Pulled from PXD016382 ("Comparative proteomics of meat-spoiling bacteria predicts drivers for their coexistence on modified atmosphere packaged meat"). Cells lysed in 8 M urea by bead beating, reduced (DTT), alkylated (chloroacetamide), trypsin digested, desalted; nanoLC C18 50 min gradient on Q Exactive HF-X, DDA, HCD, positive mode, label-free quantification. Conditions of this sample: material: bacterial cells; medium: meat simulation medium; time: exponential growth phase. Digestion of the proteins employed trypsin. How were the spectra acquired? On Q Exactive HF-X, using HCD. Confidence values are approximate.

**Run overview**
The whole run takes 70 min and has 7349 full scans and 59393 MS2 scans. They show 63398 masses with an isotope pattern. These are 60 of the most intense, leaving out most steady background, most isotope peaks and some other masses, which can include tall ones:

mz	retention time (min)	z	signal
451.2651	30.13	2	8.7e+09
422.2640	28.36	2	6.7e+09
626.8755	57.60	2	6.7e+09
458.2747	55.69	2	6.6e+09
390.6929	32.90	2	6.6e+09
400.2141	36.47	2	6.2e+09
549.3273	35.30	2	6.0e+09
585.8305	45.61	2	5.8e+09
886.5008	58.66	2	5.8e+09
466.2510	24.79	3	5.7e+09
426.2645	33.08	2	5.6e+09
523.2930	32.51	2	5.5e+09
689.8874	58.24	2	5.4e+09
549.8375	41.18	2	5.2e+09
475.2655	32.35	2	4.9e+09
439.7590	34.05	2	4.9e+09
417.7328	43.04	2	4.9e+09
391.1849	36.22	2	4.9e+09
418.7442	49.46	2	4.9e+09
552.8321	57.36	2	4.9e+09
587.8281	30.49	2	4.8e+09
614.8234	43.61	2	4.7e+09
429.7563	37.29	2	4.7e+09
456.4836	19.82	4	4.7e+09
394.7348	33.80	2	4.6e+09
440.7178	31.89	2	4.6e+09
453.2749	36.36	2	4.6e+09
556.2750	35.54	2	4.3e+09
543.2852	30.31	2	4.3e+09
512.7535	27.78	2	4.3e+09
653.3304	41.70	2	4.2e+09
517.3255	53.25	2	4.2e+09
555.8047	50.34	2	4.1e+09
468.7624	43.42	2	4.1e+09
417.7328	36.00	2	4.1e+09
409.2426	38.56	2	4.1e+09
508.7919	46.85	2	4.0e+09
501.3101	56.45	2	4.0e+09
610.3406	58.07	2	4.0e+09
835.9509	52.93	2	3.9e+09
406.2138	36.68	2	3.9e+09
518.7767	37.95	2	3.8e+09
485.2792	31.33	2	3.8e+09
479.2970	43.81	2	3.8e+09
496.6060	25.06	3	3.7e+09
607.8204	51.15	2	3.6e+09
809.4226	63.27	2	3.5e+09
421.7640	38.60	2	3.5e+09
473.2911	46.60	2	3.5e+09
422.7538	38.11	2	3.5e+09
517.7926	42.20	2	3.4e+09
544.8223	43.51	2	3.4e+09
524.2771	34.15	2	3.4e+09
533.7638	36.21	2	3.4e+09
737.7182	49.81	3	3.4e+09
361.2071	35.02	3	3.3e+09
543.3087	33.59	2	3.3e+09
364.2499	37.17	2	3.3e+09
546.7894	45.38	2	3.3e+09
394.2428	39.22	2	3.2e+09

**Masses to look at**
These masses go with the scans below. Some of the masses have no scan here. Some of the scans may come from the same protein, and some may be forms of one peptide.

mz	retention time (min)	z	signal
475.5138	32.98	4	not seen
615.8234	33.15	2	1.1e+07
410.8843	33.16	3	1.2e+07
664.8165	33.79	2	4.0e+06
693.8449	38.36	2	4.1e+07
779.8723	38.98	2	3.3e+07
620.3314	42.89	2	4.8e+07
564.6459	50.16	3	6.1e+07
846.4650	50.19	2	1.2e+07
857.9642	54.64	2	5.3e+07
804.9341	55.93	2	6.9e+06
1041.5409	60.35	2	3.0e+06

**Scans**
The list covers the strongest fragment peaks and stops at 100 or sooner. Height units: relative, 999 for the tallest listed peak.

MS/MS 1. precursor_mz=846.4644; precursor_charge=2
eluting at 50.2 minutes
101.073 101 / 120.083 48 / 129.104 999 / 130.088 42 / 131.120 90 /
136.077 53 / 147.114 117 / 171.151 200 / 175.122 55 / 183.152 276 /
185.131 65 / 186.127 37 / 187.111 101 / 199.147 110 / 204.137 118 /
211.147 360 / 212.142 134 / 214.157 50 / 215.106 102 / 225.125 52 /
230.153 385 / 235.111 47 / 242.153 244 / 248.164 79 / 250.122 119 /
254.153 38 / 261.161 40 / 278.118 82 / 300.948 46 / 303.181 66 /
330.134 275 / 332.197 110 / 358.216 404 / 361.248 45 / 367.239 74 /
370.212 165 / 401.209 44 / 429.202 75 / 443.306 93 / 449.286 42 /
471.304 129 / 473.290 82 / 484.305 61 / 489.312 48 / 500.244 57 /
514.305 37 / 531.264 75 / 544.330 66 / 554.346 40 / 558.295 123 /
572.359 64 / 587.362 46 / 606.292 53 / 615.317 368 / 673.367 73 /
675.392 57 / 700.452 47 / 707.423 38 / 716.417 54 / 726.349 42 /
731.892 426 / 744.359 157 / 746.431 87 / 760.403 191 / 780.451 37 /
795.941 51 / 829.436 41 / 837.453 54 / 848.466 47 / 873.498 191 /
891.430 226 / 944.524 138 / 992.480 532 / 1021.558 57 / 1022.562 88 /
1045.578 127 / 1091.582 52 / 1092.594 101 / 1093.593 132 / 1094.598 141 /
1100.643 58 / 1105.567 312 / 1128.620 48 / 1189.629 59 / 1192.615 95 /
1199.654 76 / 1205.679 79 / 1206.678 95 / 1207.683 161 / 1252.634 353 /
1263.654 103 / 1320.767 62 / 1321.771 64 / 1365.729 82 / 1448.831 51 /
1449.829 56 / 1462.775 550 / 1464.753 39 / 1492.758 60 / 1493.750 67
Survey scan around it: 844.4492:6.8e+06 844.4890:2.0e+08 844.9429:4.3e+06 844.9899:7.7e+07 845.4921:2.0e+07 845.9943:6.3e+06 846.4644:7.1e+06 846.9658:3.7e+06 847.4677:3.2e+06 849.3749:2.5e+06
Call: TKPLFITFEGPEGAGK [0.99]
Annotation: F immonium (120.083), y1-18 (129.104), y1-17 (130.088), y1 (147.114), y2-18 (186.127), y2-17 (187.111), y2 (204.137), b2-18 (212.142), b2 (230.153), y4 (332.197), int. PLF (358.216), int. PLFI (471.304), y6 (558.295), b5 (587.362), y7 (615.317), b6 (700.452), y8-18 (726.349), y14(2+) (731.892), y8 (744.359), y15(2+) (795.941), parent-18(2+) (837.453), y9 (891.430), y10 (992.480), y11 (1105.567), y12 (1252.634), y13 (1365.729), y14 (1462.775)
Probably co-isolated: DVDVAM(+15.99)TALSEAGIQR, charge 2, m/z 846.43; its peaks: y1 (175.122), b2 (215.106), y2 (303.181), b3 (330.134), b4 (429.202), y4 (473.290), b5 (500.244), y5 (544.330), y6 (673.367), y7 (760.403), y9 (944.524), y10 (1045.578), y11 (1192.615), y12 (1263.654)

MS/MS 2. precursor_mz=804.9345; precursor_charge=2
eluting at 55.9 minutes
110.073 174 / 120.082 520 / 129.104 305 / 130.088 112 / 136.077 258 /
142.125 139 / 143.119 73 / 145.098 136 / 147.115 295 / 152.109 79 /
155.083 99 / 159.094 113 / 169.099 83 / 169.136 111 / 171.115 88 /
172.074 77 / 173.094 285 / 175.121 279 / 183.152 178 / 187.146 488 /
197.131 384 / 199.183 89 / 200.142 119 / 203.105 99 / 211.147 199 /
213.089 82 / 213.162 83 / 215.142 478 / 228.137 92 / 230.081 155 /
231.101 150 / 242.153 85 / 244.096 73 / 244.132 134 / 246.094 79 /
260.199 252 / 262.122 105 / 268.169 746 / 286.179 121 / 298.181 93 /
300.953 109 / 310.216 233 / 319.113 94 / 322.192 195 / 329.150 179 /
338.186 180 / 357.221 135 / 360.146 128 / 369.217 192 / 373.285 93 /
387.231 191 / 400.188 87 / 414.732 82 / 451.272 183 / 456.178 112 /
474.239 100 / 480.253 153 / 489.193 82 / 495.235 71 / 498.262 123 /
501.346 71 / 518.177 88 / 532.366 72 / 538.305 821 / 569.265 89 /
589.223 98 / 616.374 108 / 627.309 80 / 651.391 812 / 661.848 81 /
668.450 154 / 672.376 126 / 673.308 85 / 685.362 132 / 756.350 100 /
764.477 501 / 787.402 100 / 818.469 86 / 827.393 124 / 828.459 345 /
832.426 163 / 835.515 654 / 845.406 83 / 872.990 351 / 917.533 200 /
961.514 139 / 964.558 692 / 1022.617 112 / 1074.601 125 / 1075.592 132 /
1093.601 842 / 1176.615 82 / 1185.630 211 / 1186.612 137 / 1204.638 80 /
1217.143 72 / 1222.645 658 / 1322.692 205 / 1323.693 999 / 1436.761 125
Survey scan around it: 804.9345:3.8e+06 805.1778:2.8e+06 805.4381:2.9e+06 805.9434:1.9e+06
Call: ATITEEEAIISLYR [0.99]
Annotation: Y immonium (136.077), a2 (145.098), b2-18 (155.083), b2 (173.094), y1 (175.121), int. TI-28 (187.146), int. TI-18 (197.131), int. TE-28 (203.105), int. TE-18 (213.089), int. TI (215.142), int. TE (231.101), b3-18 (268.169), b3 (286.179), y2 (338.186), int. TEE (360.146), b4-18 (369.217), b4 (387.231), y3 (451.272), b5-18 (498.262), y4 (538.305), b6-18 (627.309), y5 (651.391), b7-18 (756.350), y6 (764.477), b8-18 (827.393), y7 (835.515), b8 (845.406), y8 (964.558), y9-18 (1075.592), y9 (1093.601), y10-18 (1204.638), y10 (1222.645), y11 (1323.693)

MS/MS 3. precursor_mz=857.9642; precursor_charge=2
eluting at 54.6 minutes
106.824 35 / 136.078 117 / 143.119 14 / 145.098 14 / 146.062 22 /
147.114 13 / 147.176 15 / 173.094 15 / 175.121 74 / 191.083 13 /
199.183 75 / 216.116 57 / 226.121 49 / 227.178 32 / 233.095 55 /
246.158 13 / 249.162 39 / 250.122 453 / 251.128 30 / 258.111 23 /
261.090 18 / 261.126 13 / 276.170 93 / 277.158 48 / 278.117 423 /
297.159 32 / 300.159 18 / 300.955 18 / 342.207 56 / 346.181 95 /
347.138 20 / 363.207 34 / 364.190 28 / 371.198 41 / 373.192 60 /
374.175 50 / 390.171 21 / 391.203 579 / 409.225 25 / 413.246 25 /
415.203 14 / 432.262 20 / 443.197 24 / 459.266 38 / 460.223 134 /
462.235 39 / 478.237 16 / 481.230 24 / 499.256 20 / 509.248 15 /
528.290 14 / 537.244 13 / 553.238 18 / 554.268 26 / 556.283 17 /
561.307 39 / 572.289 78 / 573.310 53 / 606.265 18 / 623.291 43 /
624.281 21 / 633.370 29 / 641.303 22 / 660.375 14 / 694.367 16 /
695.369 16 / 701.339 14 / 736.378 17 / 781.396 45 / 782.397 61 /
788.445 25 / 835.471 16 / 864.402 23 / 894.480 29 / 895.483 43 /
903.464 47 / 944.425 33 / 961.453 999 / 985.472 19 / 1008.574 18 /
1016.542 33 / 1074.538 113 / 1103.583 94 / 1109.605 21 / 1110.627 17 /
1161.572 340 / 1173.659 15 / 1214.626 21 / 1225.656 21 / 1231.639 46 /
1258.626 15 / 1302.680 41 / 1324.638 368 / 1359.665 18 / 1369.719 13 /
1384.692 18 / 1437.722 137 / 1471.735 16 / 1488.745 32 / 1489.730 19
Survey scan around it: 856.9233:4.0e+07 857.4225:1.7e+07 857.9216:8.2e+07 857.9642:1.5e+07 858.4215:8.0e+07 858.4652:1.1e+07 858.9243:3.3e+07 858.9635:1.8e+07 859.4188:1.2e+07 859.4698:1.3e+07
Call: IIDAAQSLDQVVADTR [0.90]
Annotation: y1 (175.121), a2 (199.183), b2 (227.178), y2 (276.170), b3 (342.207), y3-18 (373.192), y3-17 (374.175), y3 (391.203), b4 (413.246), y4 (462.235), y5 (561.307), y6 (660.375), y7 (788.445), y8 (903.464), y9 (1016.542), y10 (1103.583), y11-17 (1214.626), y11 (1231.639), y12 (1302.680), y14-17 (1471.735), y14 (1488.745)
Probably co-isolated: NYLYSIPYEYYAR, charge 2, m/z 857.92; its peaks: y2 (246.158), b2 (278.117), y3 (409.225), b4 (554.268), y4 (572.289), b5 (641.303), y5 (701.339), y6 (864.402), y7 (961.453), y8 (1074.538), y9 (1161.572), y10 (1324.638), y11 (1437.722)

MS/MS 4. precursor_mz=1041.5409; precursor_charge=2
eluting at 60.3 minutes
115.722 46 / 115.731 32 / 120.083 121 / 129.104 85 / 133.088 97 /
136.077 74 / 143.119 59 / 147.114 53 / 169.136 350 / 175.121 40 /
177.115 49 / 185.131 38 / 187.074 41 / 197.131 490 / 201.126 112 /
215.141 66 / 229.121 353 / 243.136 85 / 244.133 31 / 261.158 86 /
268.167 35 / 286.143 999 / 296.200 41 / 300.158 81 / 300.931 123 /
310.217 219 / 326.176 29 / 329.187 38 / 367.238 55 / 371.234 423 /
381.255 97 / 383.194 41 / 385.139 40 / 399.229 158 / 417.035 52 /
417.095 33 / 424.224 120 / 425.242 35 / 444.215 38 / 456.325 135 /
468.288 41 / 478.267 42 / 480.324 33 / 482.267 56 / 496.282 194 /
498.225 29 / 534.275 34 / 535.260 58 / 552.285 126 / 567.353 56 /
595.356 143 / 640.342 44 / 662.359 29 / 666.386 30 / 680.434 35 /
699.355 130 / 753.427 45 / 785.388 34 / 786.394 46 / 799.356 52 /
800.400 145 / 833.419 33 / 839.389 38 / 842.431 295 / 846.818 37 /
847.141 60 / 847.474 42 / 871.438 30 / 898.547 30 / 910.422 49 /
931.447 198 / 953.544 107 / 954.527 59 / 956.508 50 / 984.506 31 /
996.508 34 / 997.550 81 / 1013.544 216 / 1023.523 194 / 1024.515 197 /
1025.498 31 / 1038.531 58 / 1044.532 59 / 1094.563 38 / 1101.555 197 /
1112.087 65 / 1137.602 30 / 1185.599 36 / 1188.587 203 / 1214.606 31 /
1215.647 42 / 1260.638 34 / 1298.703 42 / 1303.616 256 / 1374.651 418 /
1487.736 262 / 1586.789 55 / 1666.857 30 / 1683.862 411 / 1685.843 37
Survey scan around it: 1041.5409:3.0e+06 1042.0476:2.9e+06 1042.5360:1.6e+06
Call: VEGLPVIADSGIMTFQYNK [0.90]
Annotation: F immonium (120.083), y1-18 (129.104), Y immonium (136.077), y1 (147.114), int. PV-28 (169.136), int. IA (185.131), int. EG (187.074), int. PV (197.131), a2 (201.126), b2 (229.121), y2-17 (244.133), y2 (261.158), int. GLP (268.167), b3 (286.143), int. EGL (300.158), int. LPV (310.217), int. GLPV (367.238), a4 (371.234), int. PVIA (381.255), b4 (399.229), y3 (424.224), a5 (468.288), b5-18 (478.267), b5 (496.282), y4-18 (534.275), y4-17 (535.260), y4 (552.285), b6 (595.356), y5 (699.355), y14-17(2+) (785.388), y6 (800.400), y15(2+) (842.431), y7 (931.447), y8 (1044.532), y9 (1101.555), y10 (1188.587), y11 (1303.616), y12 (1374.651), y13 (1487.736), y15 (1683.862)

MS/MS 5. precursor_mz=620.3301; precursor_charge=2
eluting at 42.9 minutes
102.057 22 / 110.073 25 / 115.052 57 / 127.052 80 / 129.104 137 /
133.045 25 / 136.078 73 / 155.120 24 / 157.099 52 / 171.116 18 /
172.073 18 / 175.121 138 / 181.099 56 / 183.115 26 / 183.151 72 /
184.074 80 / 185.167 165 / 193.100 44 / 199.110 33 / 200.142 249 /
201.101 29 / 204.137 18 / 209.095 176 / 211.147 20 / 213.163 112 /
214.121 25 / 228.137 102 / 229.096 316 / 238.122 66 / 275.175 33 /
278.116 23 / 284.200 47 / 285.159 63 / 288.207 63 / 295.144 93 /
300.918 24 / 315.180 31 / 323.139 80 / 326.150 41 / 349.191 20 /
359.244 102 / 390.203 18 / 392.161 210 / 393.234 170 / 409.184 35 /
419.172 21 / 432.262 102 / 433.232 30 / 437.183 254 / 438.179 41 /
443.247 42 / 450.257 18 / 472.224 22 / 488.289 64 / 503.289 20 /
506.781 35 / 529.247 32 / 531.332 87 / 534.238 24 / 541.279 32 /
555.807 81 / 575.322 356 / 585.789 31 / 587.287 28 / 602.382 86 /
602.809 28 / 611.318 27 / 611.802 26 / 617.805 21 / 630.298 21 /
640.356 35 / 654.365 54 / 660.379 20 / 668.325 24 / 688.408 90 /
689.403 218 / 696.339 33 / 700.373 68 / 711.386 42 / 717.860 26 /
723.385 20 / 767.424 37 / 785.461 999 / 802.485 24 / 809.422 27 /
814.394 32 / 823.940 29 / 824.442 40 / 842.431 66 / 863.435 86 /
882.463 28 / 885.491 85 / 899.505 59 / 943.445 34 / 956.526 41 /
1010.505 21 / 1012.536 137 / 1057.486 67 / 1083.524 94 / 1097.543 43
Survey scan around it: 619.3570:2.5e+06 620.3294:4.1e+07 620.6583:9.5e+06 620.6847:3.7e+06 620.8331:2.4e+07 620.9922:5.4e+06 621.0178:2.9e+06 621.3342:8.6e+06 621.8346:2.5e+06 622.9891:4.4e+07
Call: EPGGNPISEAIR [0.99]
Annotation: a1 (102.057), y1 (175.121), a2 (199.110), b2-18 (209.095), int. GGN (229.096), y2 (288.207), b4-18 (323.139), int. PGGN (326.150), y3 (359.244), y7(2+) (393.234), b5-18 (437.183), y8(2+) (450.257), y4 (488.289), b6-18 (534.238), y11(2+) (555.807), y5 (575.322), parent-18(2+) (611.318), y6 (688.408), y7 (785.461), y8 (899.505), y9 (956.526)
Probably co-isolated: NIGIMAHIDAGK, charge 2, m/z 620.34; its peaks: y2 (204.137), b2 (228.137), y3 (275.175), b3 (285.159), y4 (390.203), y5 (503.289), y7 (711.386), y8 (842.431), y10 (1012.536)

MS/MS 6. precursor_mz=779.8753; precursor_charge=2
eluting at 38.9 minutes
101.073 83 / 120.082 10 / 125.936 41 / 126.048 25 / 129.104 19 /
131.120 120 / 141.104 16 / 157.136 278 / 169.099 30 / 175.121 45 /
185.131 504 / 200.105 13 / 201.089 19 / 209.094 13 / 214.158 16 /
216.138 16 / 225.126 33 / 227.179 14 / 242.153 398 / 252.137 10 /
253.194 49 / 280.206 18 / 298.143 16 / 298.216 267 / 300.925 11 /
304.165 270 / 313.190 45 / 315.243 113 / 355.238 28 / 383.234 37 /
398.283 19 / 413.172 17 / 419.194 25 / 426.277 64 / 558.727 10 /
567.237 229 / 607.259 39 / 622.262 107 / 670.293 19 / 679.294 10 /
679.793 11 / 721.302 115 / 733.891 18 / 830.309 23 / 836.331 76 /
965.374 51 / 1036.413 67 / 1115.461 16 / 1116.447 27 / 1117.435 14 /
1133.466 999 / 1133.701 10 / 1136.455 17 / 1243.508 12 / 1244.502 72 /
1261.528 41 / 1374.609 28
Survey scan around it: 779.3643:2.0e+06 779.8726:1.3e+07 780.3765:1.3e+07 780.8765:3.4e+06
Call: AILQPAEDNGMDER [0.99]
Annotation: Q immonium (101.073), int. PA-28 (141.104), a2 (157.136), int. PA (169.099), y1 (175.121), b2 (185.131), int. AE (201.089), int. LQ-28 (214.158), int. IL (227.179), int. LQ (242.153), b3-18 (280.206), int. PAE (298.143), b3 (298.216), y2 (304.165), int. ILQ (355.238), a4 (398.283), int. PAED (413.172), y3 (419.194), b4 (426.277), y10-17(2+) (558.727), y10(2+) (567.237), y5 (607.259), y11-18(2+) (622.262), y12-17(2+) (679.294), y12-17(2+) iso1 (679.793), y6 (721.302), y7 (836.331), y8 (965.374), y9 (1036.413), y10-18 (1115.461), y10-17 (1116.447), y10 (1133.466), y11-18 (1243.508), y11-17 (1244.502), y11 (1261.528), y12 (1374.609)

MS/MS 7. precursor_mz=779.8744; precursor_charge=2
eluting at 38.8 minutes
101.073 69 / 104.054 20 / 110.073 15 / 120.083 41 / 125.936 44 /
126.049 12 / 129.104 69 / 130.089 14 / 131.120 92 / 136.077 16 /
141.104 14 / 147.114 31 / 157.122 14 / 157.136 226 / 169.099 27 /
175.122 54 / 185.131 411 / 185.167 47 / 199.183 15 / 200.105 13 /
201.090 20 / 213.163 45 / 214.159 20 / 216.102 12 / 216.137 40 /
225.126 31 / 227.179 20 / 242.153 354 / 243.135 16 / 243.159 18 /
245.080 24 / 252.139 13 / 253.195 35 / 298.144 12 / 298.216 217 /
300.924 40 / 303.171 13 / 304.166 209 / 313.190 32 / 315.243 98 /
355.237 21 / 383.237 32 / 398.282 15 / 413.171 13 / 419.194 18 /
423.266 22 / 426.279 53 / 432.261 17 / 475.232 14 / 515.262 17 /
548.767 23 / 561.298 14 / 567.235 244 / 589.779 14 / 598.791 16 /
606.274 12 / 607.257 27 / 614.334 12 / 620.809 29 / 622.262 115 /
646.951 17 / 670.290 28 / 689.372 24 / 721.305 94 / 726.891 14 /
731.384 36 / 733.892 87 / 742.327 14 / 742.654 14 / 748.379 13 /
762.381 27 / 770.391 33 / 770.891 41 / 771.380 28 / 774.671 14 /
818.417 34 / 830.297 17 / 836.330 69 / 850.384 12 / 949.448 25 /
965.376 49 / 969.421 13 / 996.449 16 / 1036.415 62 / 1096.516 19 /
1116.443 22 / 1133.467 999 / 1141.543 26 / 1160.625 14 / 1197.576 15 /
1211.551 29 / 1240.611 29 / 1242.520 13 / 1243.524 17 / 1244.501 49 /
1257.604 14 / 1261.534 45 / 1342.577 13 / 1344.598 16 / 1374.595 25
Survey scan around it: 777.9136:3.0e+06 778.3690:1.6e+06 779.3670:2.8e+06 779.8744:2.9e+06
Same precursor as scan 6 and at about the same time. Shared peaks include scan 6's y5, y6, y7, y8, y9, y10, y10(2+) and y11.
Call: AILQPAEDNGMDER [0.99]
Annotation: Q immonium (101.073), M immonium (104.054), int. PA-28 (141.104), a2 (157.136), int. PA (169.099), y1 (175.122), b2 (185.131), int. IL-28 (199.183), int. AE (201.090), int. LQ-28 (214.159), int. IL (227.179), int. LQ (242.153), int. ED (245.080), int. PAE (298.144), b3 (298.216), y2 (304.166), int. ILQ (355.237), a4 (398.282), int. PAED (413.171), y3 (419.194), b4 (426.279), y10(2+) (567.235), y5 (607.257), y11-18(2+) (622.262), y6 (721.305), y7 (836.330), y8 (965.376), y9 (1036.415), y10-17 (1116.443), y10 (1133.467), y11-18 (1243.524), y11-17 (1244.501), y11 (1261.534)
Probably co-isolated: IGETHDGASQMDFMEQEKER, charge 3, m/z 780.02; its peaks: y3 (432.261), y6 (818.417), y7 (949.448), b10 (996.449), y8 (1096.516), y9 (1211.551), b12 (1242.520)

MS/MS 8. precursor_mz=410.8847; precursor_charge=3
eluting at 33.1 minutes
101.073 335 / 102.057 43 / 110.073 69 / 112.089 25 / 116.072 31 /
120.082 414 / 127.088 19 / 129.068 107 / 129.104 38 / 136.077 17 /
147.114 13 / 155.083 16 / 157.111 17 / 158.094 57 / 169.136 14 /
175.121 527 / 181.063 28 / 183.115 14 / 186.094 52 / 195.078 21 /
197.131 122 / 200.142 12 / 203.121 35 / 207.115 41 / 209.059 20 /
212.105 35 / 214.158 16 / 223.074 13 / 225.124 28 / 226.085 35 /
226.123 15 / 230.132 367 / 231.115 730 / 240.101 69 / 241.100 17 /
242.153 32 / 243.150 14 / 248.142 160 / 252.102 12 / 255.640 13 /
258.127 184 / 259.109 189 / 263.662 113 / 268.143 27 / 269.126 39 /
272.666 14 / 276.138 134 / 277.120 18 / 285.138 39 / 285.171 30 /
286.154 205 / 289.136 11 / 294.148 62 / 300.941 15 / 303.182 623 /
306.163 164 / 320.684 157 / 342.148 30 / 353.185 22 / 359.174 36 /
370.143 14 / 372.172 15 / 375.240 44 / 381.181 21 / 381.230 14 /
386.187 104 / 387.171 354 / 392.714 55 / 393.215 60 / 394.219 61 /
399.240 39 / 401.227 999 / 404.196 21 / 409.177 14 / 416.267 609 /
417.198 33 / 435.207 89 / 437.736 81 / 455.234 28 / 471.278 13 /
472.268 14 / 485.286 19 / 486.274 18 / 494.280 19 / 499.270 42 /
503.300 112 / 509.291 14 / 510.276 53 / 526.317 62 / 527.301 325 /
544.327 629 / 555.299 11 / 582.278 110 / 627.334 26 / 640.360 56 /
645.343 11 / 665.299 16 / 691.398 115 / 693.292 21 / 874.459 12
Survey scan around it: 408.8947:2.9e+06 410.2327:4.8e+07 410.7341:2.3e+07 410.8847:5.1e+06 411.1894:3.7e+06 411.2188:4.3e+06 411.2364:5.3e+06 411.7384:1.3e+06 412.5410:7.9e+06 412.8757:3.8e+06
Call: ENLSFHQTVR [0.99]
Annotation: Q immonium (101.073), a1 (102.057), H immonium (110.073), R-17 immonium (112.089), F immonium (120.082), y1-18 (157.111), y1-17 (158.094), y1 (175.121), b2-18 (226.085), y4-18(2+) (243.150), y5(2+) (320.684), y3 (375.240), y6(2+) (394.219), y7(2+) (437.736), y4-18 (485.286), y4-17 (486.274), y8(2+) (494.280), y4 (503.300), y5 (640.360), y7 (874.459)

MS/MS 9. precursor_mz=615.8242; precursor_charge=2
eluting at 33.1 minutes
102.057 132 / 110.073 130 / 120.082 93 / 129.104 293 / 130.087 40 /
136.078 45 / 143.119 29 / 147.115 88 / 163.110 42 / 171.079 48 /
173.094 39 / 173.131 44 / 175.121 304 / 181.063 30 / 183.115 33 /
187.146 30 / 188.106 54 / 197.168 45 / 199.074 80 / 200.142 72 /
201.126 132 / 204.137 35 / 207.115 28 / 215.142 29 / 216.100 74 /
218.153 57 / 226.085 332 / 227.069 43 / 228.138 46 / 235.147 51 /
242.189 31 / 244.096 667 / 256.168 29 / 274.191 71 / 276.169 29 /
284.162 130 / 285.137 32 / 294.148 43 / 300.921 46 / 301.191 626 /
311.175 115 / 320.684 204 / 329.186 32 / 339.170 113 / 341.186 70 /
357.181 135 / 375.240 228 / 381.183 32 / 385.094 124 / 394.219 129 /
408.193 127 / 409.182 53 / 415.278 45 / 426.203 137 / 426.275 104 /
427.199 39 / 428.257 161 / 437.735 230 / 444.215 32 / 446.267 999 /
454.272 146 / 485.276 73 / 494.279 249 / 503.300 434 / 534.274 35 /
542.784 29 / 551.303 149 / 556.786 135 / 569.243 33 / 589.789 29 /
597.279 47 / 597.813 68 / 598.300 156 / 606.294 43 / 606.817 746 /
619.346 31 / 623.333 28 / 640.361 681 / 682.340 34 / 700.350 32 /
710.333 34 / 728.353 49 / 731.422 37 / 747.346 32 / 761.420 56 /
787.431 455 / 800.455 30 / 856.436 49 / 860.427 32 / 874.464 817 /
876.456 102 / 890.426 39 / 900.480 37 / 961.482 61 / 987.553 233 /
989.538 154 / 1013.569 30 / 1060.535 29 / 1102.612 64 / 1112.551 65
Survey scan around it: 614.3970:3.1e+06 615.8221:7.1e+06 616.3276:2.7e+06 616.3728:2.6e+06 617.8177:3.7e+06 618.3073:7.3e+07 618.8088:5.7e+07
The same neutral mass as scan 8, in a different charge state and at about the same time. The peaks in common include that scan's y3, y4, y5, y5(2+), y6(2+), y7, y7(2+) and y8(2+).
Call: ENLSFHQTVR [0.99]
Annotation: a1 (102.057), H immonium (110.073), F immonium (120.082), int. LS-28 (173.131), y1 (175.121), int. LS-18 (183.115), int. NL-28 (200.142), int. LS (201.126), a2 (216.100), b2-18 (226.085), b2-17 (227.069), int. NL (228.138), b2 (244.096), y2 (274.191), int. FH (285.137), y5(2+) (320.684), a3 (329.186), b3-18 (339.170), b3 (357.181), y3 (375.240), y6(2+) (394.219), b4-18 (426.203), y7(2+) (437.735), b4 (444.215), y8-18(2+) (485.276), y8(2+) (494.279), y4 (503.300), y9-17(2+) (542.784), y9(2+) (551.303), parent-18(2+) (606.817), y5-17 (623.333), y5 (640.361), a6 (700.350), b6-18 (710.333), b6 (728.353), y6 (787.431), y7 (874.464), y8 (987.553)
Probably co-isolated: KLLDAASQSVAK, charge 2, m/z 615.86; its peaks: y1 (147.115), y2 (218.153), b2 (242.189), y6 (619.346), y8 (761.420), y9 (876.456), y10 (989.538), b10 (1013.569)

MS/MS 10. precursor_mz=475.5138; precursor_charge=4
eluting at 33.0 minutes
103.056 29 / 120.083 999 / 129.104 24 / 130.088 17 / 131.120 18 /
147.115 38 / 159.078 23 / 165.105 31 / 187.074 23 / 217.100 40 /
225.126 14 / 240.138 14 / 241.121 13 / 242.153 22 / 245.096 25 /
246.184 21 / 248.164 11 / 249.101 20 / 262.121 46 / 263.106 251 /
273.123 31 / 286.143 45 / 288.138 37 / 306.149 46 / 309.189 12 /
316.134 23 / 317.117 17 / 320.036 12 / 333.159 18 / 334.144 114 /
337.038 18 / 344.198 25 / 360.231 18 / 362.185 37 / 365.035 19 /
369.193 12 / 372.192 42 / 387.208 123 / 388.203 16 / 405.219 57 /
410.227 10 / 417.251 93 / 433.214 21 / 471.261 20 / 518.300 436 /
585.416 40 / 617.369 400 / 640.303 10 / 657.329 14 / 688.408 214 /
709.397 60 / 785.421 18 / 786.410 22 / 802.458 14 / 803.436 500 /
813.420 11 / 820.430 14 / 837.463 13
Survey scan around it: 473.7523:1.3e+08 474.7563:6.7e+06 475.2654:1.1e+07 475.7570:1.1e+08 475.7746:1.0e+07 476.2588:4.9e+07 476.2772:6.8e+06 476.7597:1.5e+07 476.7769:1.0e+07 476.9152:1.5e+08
Call: no reliable match

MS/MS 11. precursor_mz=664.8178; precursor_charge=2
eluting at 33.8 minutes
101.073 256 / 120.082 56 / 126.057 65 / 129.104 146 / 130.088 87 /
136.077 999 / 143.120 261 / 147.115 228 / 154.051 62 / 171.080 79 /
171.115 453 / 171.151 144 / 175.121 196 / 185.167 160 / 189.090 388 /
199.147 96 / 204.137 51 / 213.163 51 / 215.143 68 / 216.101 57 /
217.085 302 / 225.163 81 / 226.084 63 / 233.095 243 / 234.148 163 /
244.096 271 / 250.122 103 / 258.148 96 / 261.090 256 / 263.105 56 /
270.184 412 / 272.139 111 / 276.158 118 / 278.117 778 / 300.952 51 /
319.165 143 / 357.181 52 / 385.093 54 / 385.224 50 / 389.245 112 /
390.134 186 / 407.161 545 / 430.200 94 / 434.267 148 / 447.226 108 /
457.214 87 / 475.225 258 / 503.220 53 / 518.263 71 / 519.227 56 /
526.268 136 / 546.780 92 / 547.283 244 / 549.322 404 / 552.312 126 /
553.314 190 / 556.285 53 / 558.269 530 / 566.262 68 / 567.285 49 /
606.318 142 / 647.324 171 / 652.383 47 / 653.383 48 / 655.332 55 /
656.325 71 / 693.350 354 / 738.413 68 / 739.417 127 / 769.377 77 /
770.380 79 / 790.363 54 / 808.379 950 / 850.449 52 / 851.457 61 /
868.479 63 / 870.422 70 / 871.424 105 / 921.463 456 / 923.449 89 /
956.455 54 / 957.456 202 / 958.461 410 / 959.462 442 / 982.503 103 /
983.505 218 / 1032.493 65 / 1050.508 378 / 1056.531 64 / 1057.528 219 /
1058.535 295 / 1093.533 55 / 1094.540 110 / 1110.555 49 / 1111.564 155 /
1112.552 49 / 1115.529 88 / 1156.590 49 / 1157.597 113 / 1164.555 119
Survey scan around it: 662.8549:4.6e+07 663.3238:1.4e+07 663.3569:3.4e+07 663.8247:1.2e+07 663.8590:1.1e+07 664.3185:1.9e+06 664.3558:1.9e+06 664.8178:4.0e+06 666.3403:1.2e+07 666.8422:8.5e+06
Call: YNEIDSGDSLSK isolated at M+1 [0.99]
Annotation: y1-18 (129.104), y1-17 (130.088), Y immonium (136.077), y1 (147.115), y2 (234.148), a2 (250.122), b2-17 (261.090), b2 (278.117), int. NEI (357.181), b3-17 (390.134), b3 (407.161), y4 (434.267), b4-17 (503.220), y6 (606.318), y7 (693.350), y8-18 (790.363), y8 (808.379), y9 (921.463), y10-18 (1032.493), y10 (1050.508), y11 (1164.555)

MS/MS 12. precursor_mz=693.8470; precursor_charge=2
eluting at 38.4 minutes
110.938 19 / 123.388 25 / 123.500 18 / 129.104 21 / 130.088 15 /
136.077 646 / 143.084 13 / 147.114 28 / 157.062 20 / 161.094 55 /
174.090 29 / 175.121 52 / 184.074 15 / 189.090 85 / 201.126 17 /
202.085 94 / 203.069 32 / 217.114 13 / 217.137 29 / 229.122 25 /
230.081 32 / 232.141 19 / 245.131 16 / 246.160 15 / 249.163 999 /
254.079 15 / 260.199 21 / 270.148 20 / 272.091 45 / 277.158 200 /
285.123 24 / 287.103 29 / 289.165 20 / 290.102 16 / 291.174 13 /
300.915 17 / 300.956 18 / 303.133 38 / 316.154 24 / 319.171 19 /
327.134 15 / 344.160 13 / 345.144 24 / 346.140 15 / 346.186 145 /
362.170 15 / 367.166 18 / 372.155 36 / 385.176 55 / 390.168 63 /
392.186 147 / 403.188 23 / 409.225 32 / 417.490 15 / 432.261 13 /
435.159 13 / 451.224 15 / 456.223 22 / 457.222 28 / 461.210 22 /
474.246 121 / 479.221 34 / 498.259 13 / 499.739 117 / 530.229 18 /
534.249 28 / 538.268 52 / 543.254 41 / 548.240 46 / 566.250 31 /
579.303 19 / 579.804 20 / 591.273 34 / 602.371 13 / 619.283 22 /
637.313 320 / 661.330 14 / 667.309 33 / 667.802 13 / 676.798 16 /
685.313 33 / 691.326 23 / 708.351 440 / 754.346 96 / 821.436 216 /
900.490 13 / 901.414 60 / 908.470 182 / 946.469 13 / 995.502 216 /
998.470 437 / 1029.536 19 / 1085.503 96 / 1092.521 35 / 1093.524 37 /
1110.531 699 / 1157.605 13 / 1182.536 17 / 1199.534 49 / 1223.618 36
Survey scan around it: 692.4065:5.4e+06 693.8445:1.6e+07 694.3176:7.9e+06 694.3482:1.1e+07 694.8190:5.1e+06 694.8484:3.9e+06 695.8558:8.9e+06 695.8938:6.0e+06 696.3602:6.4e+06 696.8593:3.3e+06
Call: YIDSSLAYQGGGR [0.99]
Annotation: Y immonium (136.077), y1 (175.121), int. SL (201.126), int. DS (203.069), int. ID (229.122), y2 (232.141), a2 (249.163), int. DSS-18 (272.091), b2 (277.158), y3 (289.165), int. DSS (290.102), int. IDS (316.154), y4 (346.186), b3 (392.186), int. IDSS (403.188), a4 (451.224), y5-17 (457.222), b4-18 (461.210), y5 (474.246), b4 (479.221), y10(2+) (498.259), b5-18 (548.240), b5 (566.250), y6 (637.313), b6-18 (661.330), y7-17 (691.326), y7 (708.351), y8 (821.436), y9 (908.470), y10 (995.502), y11-18 (1092.521), y11-18 iso1 (1093.524), y11 (1110.531), y12 (1223.618)
Probably co-isolated: TSNSPFSEEYAR, charge 2, m/z 694.32; its peaks: b2 (189.090), y2 (246.160), b3 (303.133), b4 (390.168), y3 (409.225), y4 (538.268), y5 (667.309), y6 (754.346), y7 (901.414), y8 (998.470), y9 (1085.503)

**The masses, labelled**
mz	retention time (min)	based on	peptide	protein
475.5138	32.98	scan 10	not assigned	-
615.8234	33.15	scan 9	ENLSFHQTVR	tmk
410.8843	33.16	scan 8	ENLSFHQTVR	tmk
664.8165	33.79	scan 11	YNEIDSGDSLSK isolated at M+1	Two-component system regulatory protein YycI (A0A9Q3SVK0)
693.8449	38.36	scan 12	YIDSSLAYQGGGR	tmk
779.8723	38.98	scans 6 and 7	AILQPAEDNGMDER	tmk
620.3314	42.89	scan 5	EPGGNPISEAIR	tmk
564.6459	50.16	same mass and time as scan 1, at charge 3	TKPLFITFEGPEGAGK	tmk
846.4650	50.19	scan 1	TKPLFITFEGPEGAGK	tmk
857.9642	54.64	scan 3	IIDAAQSLDQVVADTR	tmk
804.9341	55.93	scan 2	ATITEEEAIISLYR	Two-component system regulatory protein YycI (A0A9Q3SVK0)
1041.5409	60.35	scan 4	VEGLPVIADSGIMTFQYNK	Two-component system regulatory protein YycI (A0A9Q3SVK0)

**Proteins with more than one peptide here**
- Scans 1, 3, 5, 6, 7, 8, 9 and 12: 6 peptides of Thymidylate kinase (tmk, A0A9Q3SU05). These scans cover residues 2-17, 41-66, 99-111, 162-171 and 187-202 of its 214 residues.
- Scans 2, 4 and 11: 3 peptides of Two-component system regulatory protein YycI (KIJ12_00315, A0A9Q3SVK0). These scans cover residues 142-160 and 183-208 of its 254 residues.